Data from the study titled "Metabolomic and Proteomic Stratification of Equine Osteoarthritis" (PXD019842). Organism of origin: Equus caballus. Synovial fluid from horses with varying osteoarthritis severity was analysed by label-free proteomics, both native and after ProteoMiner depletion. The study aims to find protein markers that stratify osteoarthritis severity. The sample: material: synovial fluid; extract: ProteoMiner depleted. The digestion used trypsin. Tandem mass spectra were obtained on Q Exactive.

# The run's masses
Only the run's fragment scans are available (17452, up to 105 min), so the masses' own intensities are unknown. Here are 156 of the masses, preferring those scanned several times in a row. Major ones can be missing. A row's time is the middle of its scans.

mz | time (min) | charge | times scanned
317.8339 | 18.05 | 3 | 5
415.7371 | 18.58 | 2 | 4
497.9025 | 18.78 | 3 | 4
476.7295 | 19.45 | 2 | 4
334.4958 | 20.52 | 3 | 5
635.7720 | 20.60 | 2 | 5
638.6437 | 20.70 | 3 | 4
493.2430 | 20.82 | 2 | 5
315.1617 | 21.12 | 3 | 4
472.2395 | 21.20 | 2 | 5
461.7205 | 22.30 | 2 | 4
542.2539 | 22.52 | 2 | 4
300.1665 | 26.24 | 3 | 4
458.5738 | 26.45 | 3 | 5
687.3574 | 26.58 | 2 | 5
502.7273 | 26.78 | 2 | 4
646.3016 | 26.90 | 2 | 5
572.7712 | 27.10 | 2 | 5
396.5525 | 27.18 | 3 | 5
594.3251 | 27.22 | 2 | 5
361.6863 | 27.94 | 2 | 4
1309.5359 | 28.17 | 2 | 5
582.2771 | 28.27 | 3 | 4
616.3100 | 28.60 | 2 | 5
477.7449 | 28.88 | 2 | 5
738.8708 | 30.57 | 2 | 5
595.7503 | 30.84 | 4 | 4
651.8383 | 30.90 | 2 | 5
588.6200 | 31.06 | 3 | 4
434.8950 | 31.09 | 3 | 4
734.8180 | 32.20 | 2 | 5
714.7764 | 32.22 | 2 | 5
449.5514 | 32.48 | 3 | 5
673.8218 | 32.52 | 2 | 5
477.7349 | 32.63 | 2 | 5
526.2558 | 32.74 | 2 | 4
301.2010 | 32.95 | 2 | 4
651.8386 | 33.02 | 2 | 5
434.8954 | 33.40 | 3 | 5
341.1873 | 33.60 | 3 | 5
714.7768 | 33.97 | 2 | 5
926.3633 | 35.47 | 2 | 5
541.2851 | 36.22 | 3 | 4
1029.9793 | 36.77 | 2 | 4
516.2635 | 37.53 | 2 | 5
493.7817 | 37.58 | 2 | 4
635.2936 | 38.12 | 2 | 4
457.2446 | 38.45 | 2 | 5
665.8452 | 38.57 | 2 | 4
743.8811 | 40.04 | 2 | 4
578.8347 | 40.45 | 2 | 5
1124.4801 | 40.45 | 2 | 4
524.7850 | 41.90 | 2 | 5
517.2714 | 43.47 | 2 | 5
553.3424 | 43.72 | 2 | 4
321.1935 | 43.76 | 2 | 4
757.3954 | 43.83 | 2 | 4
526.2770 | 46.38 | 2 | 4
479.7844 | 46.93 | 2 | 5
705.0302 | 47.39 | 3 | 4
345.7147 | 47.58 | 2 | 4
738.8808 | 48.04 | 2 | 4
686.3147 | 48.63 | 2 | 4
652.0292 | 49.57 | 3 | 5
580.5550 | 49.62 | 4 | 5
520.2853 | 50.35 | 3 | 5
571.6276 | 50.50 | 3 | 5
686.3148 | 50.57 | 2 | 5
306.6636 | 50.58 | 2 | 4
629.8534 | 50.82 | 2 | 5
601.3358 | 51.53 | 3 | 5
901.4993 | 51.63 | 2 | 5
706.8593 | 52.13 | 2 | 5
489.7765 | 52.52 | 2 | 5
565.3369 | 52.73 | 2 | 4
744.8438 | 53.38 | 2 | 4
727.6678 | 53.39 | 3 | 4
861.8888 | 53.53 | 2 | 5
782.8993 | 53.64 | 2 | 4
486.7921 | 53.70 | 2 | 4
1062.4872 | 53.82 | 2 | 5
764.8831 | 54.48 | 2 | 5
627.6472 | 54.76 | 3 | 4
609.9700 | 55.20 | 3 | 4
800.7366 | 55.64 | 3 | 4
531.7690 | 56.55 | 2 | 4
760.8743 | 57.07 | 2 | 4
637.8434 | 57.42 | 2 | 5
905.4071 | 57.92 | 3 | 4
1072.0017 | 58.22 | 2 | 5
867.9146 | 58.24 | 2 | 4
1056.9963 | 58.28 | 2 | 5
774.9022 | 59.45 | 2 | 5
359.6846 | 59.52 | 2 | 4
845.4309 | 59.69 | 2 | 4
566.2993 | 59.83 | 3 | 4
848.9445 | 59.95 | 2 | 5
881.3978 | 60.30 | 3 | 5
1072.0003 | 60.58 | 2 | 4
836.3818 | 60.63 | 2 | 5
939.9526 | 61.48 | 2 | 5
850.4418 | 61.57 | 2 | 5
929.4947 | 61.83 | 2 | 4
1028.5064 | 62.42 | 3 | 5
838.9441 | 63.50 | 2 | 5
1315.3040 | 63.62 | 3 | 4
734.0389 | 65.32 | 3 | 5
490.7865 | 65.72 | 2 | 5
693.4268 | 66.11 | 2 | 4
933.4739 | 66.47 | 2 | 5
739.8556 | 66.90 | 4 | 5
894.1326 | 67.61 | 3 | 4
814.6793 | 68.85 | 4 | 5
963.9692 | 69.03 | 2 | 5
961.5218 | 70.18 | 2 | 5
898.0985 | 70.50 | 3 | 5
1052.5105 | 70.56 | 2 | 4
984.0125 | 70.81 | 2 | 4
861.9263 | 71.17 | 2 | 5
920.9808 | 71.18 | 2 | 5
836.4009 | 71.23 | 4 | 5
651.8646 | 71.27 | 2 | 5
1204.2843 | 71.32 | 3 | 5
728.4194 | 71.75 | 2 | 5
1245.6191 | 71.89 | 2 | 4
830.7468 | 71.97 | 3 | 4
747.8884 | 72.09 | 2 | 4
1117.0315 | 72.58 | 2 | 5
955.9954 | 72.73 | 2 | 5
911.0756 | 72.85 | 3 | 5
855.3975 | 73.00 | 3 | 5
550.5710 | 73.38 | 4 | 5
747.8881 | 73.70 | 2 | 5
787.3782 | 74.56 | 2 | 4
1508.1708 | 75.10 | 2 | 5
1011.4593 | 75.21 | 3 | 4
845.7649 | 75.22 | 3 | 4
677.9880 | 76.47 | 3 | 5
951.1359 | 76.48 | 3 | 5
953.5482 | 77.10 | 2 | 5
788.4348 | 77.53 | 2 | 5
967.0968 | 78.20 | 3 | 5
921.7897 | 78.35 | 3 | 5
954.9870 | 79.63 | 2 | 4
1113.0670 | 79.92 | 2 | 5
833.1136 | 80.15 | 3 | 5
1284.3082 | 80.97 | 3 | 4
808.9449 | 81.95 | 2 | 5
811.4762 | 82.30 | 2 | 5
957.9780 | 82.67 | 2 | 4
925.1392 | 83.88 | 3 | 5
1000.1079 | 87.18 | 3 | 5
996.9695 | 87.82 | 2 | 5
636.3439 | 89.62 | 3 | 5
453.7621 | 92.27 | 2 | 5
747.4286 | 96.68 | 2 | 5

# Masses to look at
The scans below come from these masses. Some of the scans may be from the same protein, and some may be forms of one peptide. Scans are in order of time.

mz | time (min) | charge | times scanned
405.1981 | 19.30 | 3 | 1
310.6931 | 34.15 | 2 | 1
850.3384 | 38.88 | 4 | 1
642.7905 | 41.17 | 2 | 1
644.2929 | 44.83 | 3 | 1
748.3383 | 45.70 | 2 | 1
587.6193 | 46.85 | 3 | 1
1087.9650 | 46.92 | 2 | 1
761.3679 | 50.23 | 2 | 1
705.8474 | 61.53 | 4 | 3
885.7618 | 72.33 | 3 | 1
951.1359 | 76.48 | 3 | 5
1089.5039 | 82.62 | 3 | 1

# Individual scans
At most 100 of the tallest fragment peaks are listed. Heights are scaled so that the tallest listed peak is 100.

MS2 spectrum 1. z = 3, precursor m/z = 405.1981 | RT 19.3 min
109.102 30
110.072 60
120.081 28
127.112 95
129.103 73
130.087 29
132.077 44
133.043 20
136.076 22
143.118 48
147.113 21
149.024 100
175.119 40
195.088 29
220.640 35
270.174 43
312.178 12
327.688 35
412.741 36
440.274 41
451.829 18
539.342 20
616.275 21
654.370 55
Peak identities:
Imm-H: 110.07
y1-H2O: 129.10
y1-NH3: 130.09
Imm-C(cam): 133.04
y1: 147.11
y3++: 220.64
y4++: 270.17
y5++: 327.69
y7++: 412.74
y3: 440.27
y4: 539.34
y5: 654.37
Top candidate: NC(+57.02)DGIDVHRK (confident)

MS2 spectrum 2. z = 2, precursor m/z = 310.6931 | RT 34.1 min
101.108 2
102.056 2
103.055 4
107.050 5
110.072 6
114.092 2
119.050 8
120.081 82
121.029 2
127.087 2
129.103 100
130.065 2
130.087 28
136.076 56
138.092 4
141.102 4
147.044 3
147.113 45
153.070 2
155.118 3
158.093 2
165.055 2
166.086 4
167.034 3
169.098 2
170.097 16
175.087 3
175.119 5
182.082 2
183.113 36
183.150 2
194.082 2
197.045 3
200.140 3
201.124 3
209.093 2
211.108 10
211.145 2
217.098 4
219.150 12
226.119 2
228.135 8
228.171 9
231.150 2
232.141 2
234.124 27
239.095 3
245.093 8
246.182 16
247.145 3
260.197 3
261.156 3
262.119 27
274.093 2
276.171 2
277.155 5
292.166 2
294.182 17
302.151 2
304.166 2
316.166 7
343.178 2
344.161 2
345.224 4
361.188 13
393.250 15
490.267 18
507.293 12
Peak identities: nothing assigned
Top candidate: unidentified

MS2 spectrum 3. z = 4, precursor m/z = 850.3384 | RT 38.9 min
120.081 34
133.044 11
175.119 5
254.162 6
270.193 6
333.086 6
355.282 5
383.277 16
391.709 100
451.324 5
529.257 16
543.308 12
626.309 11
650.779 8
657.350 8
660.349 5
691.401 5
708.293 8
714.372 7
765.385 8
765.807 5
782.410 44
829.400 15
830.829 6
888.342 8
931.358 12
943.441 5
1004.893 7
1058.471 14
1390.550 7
Peak identities:
Imm-F: 120.08
Imm-C(cam): 133.04
y1: 175.12
int. PR: 254.16
b2: 270.19
int. DC(+57.02)G: 333.09
a3: 355.28
b3: 383.28
y6++: 391.71
y4: 529.26
b4: 543.31
y10++: 650.78
b5: 657.35
y11++: 708.29
b6: 714.37
y6-NH3: 765.39
y12++: 765.81
y6: 782.41
b7: 829.40
y15++: 931.36
b8: 943.44
y16++: 1004.89
b9: 1058.47
b12: 1390.55
Top candidate: RLLC(+57.02)NGDNDC(+57.02)GDFSDEDDC(+57.02)ENDPRPPC(+57.02)R (confident)

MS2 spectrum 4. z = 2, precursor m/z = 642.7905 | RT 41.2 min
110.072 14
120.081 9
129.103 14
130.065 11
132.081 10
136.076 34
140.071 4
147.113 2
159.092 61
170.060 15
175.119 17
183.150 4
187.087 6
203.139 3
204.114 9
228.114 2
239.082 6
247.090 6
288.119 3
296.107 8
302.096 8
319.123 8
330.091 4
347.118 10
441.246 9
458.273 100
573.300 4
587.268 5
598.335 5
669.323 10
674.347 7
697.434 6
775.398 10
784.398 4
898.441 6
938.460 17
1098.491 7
Peak identities:
Imm-Y: 136.08
Imm-W: 159.09
y1: 175.12
a2: 319.12
b2: 347.12
y4-NH3: 441.25
y4: 458.27
y5: 573.30
y6: 674.35
y7: 775.40
y8: 938.46
y9: 1098.49
Top candidate: WC(+57.02)YTTDPSVR (confident)

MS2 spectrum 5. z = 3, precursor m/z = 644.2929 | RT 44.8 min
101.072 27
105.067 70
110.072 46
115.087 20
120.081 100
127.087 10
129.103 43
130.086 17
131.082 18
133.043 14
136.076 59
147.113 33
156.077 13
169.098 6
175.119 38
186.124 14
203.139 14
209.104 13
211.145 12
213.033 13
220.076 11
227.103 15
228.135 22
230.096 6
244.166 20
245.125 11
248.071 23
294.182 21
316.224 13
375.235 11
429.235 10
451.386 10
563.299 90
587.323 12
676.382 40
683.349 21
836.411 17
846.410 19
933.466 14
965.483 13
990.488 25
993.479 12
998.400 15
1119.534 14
Peak identities:
Imm-Q: 101.07
Imm-H: 110.07
Imm-C(cam): 133.04
y1: 175.12
a2: 220.08
y2-NH3: 245.13
b2: 248.07
y3: 375.24
y5: 563.30
y6: 676.38
y7: 836.41
y8: 933.47
y9: 990.49
b9: 998.40
y10: 1119.53
Top candidate: SC(+57.02)QLDHAEGPC(+57.02)LGMISR (confident)

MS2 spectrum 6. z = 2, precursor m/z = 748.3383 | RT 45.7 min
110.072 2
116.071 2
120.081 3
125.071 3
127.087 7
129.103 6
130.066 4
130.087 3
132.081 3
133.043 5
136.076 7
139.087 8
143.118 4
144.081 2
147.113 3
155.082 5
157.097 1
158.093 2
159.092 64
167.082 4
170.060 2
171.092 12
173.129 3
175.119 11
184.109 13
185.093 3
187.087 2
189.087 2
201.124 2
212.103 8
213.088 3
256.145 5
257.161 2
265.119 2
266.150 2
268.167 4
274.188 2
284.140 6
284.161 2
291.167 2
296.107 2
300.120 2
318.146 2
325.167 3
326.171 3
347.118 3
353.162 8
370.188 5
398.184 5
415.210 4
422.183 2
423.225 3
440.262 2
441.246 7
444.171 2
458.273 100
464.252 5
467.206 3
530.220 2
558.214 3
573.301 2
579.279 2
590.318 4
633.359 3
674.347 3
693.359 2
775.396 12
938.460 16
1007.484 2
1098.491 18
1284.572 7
Compared with scan 4, this peptide measures about 211.10 Da heavier. Shared peaks include scan 4's y1, y4, y5, y6, y7, y8 and y9. Shifted by that mass: scan 4's b2 to 558.21 (b4 here).
Peak identities:
Imm-C(cam): 133.04
Imm-Y: 136.08
int. PS-CO: 157.10
y1-NH3: 158.09
Imm-W: 159.09
int. PS-H2O: 167.08
y1: 175.12
a2: 184.11
int. PS: 185.09
b2: 212.10
int. DP: 213.09
int. PW-CO: 256.15
y2-NH3: 257.16
int. YT: 265.12
int. PSV-H2O: 266.15
y2: 274.19
int. PW: 284.14
int. PSV: 284.16
int. DPS: 300.12
int. WC(+57.02): 347.12
a3: 370.19
b3: 398.18
y4-H2O: 440.26
y4-NH3: 441.25
int. PWC(+57.02): 444.17
y4: 458.27
a4: 530.22
b4: 558.21
y5: 573.30
y6: 674.35
y7: 775.40
y8: 938.46
y9: 1098.49
y10: 1284.57
Top candidate: (+57.02)-GPWC(+57.02)YTTDPSVR (leaning)

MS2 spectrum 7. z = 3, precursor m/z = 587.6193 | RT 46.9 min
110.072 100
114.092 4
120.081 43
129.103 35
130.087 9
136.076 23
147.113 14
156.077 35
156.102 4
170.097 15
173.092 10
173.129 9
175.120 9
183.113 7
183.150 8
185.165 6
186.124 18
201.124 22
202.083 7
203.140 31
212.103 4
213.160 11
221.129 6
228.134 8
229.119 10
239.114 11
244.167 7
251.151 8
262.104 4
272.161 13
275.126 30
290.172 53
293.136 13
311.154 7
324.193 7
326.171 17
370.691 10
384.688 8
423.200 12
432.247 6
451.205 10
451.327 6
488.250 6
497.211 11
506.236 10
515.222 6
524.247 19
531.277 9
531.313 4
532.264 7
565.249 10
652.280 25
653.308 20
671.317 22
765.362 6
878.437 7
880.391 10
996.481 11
Peak identities:
Imm-H: 110.07
Imm-F: 120.08
y1: 156.08
int. LS-CO: 173.13
int. LS-H2O: 183.11
int. LS: 201.12
int. SN: 202.08
b4++: 212.10
int. DI: 229.12
int. HT: 239.11
int. IH: 251.15
y2-H2O: 275.13
y2: 293.14
int. PLD: 326.17
b7++: 384.69
b4: 423.20
y4: 451.21
b5-H2O: 506.24
b5: 524.25
y5: 565.25
y6: 652.28
b6-H2O: 653.31
b6: 671.32
y7: 765.36
y8: 880.39
b9: 996.48
Top candidate: GDIHTFPLDLSNSAHH (confident)

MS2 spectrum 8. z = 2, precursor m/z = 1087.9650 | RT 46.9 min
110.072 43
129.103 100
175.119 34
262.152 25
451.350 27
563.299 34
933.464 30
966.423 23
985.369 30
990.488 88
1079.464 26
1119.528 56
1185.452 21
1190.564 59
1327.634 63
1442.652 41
Compared with scan 5, the neutral mass is about 244.06 Da heavier. The peaks in common include scan 5's y1, y5, y8, y9 and y10.
Peak identities:
Imm-H: 110.07
y1: 175.12
y2: 262.15
y5: 563.30
y8: 933.46
b8: 985.37
y9: 990.49
precursor-NH3++: 1079.46
y10: 1119.53
b10: 1185.45
y11: 1190.56
y12: 1327.63
y13: 1442.65
Top candidate: EDSC(+57.02)QLDHAEGPC(+57.02)LGMISR (fairly confident)

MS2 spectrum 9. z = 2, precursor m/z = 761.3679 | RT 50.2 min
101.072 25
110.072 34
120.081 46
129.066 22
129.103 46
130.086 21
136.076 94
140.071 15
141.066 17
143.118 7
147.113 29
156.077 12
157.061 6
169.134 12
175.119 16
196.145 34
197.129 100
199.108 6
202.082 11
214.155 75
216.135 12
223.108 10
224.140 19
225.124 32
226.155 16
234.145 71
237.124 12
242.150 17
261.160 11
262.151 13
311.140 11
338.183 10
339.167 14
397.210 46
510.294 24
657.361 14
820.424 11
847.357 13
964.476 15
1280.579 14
Peak identities:
a1: 101.07
Imm-F: 120.08
y1-H2O: 129.10
y1-NH3: 130.09
Imm-Y: 136.08
y1: 147.11
int. NS: 202.08
a2: 214.16
y2-H2O: 216.14
b2-H2O: 224.14
b2-NH3: 225.12
y2: 234.15
b2: 242.15
int. FL: 261.16
int. YF: 311.14
b3-H2O: 338.18
b3-NH3: 339.17
y3: 397.21
y4: 510.29
y5: 657.36
y6: 820.42
b8-H2O: 847.36
y8: 964.48
y11: 1280.58
Top candidate: QLNSDGSYFLYSK (confident)

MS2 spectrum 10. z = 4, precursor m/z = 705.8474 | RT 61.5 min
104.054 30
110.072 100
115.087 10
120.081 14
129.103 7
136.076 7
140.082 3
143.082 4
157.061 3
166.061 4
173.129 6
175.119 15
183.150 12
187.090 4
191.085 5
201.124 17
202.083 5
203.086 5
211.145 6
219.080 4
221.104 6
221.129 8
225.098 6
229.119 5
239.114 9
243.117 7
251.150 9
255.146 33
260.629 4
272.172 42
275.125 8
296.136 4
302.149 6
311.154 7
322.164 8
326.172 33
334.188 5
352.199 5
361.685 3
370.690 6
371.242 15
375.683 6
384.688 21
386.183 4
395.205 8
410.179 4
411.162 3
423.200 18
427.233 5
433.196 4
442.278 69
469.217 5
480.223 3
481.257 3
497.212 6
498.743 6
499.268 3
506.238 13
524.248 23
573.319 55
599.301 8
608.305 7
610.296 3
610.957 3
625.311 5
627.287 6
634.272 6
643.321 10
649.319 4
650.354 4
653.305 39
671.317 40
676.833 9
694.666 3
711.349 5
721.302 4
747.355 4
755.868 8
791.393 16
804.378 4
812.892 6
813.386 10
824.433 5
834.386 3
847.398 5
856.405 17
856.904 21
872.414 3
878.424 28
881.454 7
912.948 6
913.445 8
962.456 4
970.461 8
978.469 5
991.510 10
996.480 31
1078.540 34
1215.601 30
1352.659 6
Against scan 7, the neutral mass is about 1059.52 Da heavier. The peaks in common include scan 7's b4, b5, b6, b7++ and b9. Shifted by that mass: that scan's y1 to 1215.60 (y11 here), y2 to 1352.66 (y12 here).
Peak identities:
Imm-M: 104.05
Imm-H: 110.07
Imm-F: 120.08
int. LS-CO: 173.13
y1: 175.12
int. PL-CO: 183.15
int. SM-CO: 191.09
int. LS: 201.12
int. SN: 202.08
int. MA: 203.09
int. PL: 211.15
int. SM: 219.08
int. HT-H2O: 221.10
int. HS: 225.10
int. DI: 229.12
int. HT: 239.11
int. IH: 251.15
y2-NH3: 255.15
y2: 272.17
int. HH: 275.13
int. SAH: 296.14
int. PLD: 326.17
int. IHT-H2O: 334.19
int. IHT: 352.20
y3: 371.24
b7-H2O++: 375.68
b7++: 384.69
int. HTF: 386.18
a4: 395.21
int. NSAH: 410.18
b4: 423.20
int. SAHH: 433.20
y4: 442.28
b9++: 498.74
int. IHTF: 499.27
b5-H2O: 506.24
b5: 524.25
y5: 573.32
y11-H2O++: 599.30
y11++: 608.31
a6: 643.32
b6-H2O: 653.31
b6: 671.32
y12++: 676.83
y14-NH3++: 747.36
y14++: 755.87
y7: 791.39
y15-NH3++: 804.38
y15++: 812.89
y15++ isotope: 813.39
y16-H2O++: 847.40
y16++: 856.41
y16++ isotope: 856.90
y8: 878.42
b8: 881.45
y17++: 912.95
y17++ isotope: 913.45
y18++: 970.46
b9-H2O: 978.47
y9: 991.51
b9: 996.48
y10: 1078.54
y11: 1215.60
y12: 1352.66
Top candidate: GDIHTFPLDLSNSAHHSLSSMMAVPR (confident)

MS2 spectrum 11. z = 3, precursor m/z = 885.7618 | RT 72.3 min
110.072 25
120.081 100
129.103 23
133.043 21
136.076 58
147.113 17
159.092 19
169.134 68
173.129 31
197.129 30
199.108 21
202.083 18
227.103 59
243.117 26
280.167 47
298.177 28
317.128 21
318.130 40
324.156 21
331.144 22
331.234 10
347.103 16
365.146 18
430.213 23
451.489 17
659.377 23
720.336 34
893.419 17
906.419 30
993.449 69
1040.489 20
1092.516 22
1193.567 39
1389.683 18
Peak identities:
Imm-F: 120.08
a2: 129.10
Imm-C(cam): 133.04
Imm-Y: 136.08
y1: 147.11
Imm-W: 159.09
int. PV-CO: 169.13
int. PV: 197.13
int. PE-CO: 199.11
int. SN: 202.08
int. PE: 227.10
int. PVT-H2O: 280.17
int. PVT: 298.18
b3: 317.13
int. PEP: 324.16
int. GC(+57.02)L: 331.14
y3: 331.23
int. C(+57.02)DA: 347.10
int. SNY: 365.15
b4: 430.21
y6: 720.34
b8: 893.42
y7: 906.42
y8: 993.45
b9: 1040.49
y9: 1092.52
y10: 1193.57
y12: 1389.68
Top candidate: VGC(+57.02)LVSNYFPEPVTVSWNC(+57.02)DALK (confident)

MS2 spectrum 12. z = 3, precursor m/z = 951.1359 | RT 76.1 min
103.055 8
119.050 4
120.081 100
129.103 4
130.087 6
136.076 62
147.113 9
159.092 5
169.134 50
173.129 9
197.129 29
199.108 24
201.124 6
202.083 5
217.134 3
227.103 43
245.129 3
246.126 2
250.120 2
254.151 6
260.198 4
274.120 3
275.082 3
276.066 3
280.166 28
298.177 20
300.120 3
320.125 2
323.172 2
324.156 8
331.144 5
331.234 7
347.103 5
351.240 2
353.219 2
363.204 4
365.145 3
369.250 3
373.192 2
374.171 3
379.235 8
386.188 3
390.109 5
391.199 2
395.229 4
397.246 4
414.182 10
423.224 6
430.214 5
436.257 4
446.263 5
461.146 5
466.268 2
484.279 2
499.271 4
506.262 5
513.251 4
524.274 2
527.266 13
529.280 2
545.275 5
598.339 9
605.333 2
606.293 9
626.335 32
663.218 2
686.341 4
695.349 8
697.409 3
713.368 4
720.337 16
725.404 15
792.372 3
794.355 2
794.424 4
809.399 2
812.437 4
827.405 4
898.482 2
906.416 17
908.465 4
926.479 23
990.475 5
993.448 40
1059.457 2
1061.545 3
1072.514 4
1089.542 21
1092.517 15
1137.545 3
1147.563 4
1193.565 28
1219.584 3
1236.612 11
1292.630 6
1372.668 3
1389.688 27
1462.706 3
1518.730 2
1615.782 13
Relative to scan 11, this peptide measures about 196.12 Da heavier. Recurring here: scan 11's y1, y3, y6, y7, y8, y9, y10 and y12. Moved by the same mass: that scan's b3 to 513.25 (b5 here), b4 to 626.34 (b6 here), b8 to 1089.54 (b10 here), b9 to 1236.61 (b11 here).
Peak identities:
Imm-F: 120.08
y1-H2O: 129.10
y1-NH3: 130.09
Imm-Y: 136.08
y1: 147.11
Imm-W: 159.09
a2: 169.13
int. VT-CO: 173.13
b2: 197.13
int. PE-CO: 199.11
int. VT: 201.12
int. SN: 202.08
int. FP-CO: 217.13
int. PE: 227.10
int. FP: 245.13
int. SW-CO: 246.13
int. PVG: 254.15
y2: 260.20
int. SW: 274.12
int. NC(+57.02): 275.08
int. C(+57.02)D: 276.07
int. PVT-H2O: 280.17
int. PVT: 298.18
int. PEP: 324.16
int. GC(+57.02)L: 331.14
y3: 331.23
int. C(+57.02)DA: 347.10
b4: 353.22
int. SNY: 365.15
int. C(+57.02)LV: 373.19
int. FPE: 374.17
int. NC(+57.02)D: 390.11
int. PVTV: 397.25
int. PVGC(+57.02): 414.18
int. PEPV: 423.22
int. VGC(+57.02)L: 430.21
y4: 446.26
int. NC(+57.02)DA: 461.15
int. PVTVS: 484.28
b5: 513.25
int. PEPVT: 524.27
int. PVGC(+57.02)L: 527.27
a6: 598.34
y5: 606.29
b6: 626.34
y12-H2O++: 686.34
y12++: 695.35
a7: 697.41
y6: 720.34
b7: 725.40
b8-H2O: 794.42
b8: 812.44
a9: 898.48
y7: 906.42
b9-H2O: 908.47
b9: 926.48
y8: 993.45
a10: 1061.55
b10-NH3: 1072.51
b10: 1089.54
y9: 1092.52
y10: 1193.57
b11-NH3: 1219.58
b11: 1236.61
y11: 1292.63
y12-NH3: 1372.67
y12: 1389.69
b13: 1462.71
y13: 1518.73
y14: 1615.78
Top candidate: VPVGC(+57.02)LVSNYFPEPVTVSWNC(+57.02)DALK (confident)

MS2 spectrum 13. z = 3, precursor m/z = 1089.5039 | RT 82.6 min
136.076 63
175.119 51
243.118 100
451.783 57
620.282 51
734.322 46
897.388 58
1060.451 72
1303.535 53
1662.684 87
Peak identities:
Imm-Y: 136.08
y1: 175.12
y5: 620.28
y6: 734.32
y7: 897.39
y8: 1060.45
y10: 1303.54
y13: 1662.68
Top candidate: TAGYGINILGMDPLSTPFDNEYYNGLC(+57.02)DR (fairly confident)

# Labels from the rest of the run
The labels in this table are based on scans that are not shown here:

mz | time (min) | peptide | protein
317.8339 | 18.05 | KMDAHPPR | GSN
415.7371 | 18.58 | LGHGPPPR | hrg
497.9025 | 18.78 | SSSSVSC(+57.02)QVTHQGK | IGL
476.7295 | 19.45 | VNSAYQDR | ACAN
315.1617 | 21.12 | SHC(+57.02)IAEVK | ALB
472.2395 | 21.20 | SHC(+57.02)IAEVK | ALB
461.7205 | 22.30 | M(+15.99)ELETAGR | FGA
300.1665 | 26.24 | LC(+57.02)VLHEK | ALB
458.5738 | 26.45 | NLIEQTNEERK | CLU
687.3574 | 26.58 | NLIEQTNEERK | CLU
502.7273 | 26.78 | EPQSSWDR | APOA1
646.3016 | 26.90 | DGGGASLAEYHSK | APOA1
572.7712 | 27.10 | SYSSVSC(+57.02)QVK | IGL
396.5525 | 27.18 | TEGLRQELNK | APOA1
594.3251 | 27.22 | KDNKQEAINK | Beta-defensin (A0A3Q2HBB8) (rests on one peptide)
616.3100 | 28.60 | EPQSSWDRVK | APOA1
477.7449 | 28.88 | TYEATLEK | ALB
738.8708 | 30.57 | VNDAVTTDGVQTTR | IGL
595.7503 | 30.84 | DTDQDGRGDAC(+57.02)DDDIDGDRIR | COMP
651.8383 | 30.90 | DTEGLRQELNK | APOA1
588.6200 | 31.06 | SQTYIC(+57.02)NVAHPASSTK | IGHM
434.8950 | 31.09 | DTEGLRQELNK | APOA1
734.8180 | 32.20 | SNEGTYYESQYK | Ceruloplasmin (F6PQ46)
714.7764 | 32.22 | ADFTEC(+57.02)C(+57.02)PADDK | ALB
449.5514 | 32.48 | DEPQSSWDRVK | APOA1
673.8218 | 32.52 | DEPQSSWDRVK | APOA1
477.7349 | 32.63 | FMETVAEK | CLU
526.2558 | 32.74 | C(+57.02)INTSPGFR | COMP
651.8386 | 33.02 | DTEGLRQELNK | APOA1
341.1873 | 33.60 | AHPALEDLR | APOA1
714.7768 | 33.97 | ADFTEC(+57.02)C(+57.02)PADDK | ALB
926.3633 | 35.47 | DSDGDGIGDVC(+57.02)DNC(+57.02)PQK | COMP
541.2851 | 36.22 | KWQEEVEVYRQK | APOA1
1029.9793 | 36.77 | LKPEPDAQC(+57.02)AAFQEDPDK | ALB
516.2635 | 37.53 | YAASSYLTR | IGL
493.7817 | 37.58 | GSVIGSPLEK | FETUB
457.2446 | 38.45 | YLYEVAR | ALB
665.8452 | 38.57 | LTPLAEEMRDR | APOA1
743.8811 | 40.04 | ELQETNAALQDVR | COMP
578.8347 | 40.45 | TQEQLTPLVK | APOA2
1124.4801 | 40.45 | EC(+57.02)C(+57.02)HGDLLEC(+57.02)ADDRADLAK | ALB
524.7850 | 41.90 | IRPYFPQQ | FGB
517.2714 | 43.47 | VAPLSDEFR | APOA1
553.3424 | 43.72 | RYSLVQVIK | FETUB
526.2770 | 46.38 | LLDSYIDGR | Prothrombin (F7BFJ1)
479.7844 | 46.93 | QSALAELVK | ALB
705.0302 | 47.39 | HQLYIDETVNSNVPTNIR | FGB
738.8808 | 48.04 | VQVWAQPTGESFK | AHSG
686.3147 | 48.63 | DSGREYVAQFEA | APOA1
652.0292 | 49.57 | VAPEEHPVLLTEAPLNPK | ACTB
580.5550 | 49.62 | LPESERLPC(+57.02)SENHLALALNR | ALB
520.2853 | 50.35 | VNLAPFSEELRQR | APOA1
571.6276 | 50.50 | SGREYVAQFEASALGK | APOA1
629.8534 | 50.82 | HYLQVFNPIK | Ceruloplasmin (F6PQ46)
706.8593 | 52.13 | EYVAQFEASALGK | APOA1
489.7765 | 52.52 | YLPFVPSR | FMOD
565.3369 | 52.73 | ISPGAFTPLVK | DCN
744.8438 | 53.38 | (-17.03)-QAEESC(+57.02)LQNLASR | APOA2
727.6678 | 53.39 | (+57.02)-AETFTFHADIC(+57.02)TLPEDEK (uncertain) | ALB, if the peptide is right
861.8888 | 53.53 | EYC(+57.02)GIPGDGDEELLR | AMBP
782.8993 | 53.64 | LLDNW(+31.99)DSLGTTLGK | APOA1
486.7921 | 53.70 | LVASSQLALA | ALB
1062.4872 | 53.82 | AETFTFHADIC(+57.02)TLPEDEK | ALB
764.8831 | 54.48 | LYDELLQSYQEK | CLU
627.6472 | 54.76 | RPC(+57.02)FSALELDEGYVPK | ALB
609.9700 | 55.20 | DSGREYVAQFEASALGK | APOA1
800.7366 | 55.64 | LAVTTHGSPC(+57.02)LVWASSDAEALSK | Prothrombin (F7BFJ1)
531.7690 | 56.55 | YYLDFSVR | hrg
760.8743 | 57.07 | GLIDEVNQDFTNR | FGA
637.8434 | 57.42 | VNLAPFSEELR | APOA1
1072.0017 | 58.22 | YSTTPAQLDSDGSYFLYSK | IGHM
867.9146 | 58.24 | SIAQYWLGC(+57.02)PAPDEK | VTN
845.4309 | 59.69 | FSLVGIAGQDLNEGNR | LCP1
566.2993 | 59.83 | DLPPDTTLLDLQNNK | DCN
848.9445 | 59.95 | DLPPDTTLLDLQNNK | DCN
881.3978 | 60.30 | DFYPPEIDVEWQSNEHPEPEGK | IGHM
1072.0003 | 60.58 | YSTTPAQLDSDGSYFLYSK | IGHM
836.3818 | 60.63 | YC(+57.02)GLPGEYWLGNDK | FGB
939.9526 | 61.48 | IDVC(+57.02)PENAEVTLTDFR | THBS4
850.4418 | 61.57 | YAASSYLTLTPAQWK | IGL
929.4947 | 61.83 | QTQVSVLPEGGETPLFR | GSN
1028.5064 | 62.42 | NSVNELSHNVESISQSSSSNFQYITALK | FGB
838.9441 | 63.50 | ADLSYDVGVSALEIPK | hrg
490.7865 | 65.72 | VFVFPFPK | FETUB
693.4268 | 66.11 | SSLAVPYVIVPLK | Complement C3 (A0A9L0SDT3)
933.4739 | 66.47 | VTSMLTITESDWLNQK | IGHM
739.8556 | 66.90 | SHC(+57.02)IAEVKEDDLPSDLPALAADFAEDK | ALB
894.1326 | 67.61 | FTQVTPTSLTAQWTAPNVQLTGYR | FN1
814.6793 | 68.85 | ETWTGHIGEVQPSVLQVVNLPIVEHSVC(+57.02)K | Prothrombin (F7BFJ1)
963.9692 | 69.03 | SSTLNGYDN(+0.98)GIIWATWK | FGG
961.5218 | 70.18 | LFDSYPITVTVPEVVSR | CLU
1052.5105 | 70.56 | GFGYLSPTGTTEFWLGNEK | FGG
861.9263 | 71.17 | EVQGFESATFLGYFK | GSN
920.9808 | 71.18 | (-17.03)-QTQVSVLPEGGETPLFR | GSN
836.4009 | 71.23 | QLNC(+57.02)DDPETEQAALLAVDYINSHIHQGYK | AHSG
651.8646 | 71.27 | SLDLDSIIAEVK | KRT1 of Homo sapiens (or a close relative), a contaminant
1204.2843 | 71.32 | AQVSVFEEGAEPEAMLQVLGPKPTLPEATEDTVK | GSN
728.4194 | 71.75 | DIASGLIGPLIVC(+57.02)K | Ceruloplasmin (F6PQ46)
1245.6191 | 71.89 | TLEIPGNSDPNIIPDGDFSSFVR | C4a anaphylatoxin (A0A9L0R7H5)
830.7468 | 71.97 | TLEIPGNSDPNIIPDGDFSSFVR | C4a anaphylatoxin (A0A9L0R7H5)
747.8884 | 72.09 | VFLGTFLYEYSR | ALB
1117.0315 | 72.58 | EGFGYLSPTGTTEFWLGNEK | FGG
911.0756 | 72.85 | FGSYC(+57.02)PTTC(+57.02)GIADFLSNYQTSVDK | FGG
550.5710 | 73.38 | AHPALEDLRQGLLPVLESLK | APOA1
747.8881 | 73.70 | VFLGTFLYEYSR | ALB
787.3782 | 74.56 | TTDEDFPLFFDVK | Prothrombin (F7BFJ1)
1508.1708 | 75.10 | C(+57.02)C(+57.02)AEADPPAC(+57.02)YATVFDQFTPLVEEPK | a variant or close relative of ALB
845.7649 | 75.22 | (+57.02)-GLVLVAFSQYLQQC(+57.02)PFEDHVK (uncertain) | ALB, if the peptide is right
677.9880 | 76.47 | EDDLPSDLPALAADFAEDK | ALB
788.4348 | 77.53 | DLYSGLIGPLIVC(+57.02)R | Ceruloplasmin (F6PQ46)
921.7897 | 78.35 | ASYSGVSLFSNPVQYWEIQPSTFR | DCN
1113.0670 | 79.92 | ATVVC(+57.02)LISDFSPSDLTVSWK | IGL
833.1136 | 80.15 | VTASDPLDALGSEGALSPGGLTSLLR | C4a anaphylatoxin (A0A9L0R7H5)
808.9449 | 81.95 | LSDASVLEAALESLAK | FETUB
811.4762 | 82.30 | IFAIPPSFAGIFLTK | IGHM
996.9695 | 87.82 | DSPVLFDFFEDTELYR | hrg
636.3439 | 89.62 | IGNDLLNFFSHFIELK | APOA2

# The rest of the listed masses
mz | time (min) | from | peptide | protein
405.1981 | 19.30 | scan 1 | NC(+57.02)DGIDVHRK | Pregnancy zone protein (F6REX3)
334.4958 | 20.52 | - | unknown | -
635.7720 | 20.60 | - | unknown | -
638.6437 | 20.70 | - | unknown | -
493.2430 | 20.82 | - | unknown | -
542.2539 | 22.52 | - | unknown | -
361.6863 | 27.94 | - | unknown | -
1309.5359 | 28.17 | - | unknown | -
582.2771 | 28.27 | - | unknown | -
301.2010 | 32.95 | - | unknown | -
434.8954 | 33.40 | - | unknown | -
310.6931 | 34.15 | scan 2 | unknown | -
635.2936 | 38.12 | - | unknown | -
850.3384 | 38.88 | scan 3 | RLLC(+57.02)NGDNDC(+57.02)GDFSDEDDC(+57.02)ENDPRPPC(+57.02)R | C9
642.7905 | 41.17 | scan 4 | WC(+57.02)YTTDPSVR | PLG
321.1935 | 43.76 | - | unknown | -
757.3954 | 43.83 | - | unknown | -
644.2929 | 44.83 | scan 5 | SC(+57.02)QLDHAEGPC(+57.02)LGMISR | AMBP
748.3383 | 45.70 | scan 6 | (+57.02)-GPWC(+57.02)YTTDPSVR (uncertain) | PLG, if the peptide is right
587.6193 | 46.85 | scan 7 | GDIHTFPLDLSNSAHH | IGHM
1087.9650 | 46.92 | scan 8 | EDSC(+57.02)QLDHAEGPC(+57.02)LGMISR | AMBP
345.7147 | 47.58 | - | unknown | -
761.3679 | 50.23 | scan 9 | QLNSDGSYFLYSK | IGHM
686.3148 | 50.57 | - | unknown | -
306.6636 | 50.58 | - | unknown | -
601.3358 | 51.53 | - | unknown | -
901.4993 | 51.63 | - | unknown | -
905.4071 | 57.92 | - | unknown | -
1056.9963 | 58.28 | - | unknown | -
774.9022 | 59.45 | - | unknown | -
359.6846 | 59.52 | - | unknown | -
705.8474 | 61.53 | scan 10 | GDIHTFPLDLSNSAHHSLSSMMAVPR | IGHM
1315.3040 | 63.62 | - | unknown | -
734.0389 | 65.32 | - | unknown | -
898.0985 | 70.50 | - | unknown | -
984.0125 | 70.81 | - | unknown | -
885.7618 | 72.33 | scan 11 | VGC(+57.02)LVSNYFPEPVTVSWNC(+57.02)DALK | IGHM
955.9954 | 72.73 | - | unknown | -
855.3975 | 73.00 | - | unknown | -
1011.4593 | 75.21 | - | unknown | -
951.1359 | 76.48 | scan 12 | VPVGC(+57.02)LVSNYFPEPVTVSWNC(+57.02)DALK | IGHM
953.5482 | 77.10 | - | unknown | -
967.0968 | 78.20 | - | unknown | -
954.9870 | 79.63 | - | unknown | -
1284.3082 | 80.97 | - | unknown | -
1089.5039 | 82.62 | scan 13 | TAGYGINILGMDPLSTPFDNEYYNGLC(+57.02)DR | C9
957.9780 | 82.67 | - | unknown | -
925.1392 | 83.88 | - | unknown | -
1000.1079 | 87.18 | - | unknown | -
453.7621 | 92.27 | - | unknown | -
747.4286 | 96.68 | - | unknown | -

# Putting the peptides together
- Scans 3 and 13: 2 peptides of Complement component C9 (C9, P48770). These scans cover residues 116-143 and 155-183 of its 547 residues.
- Scans 5 and 8: 2 peptides of Protein AMBP (AMBP, A0A5F5PEG5). These scans cover residues 228-246 of its 352 residues.
- Scans 7, 9, 10, 11 and 12: 5 peptides of Immunoglobulin heavy constant mu (IGHM, H9GZQ9). These scans cover residues 152-202 and 406-418 of its 525 residues.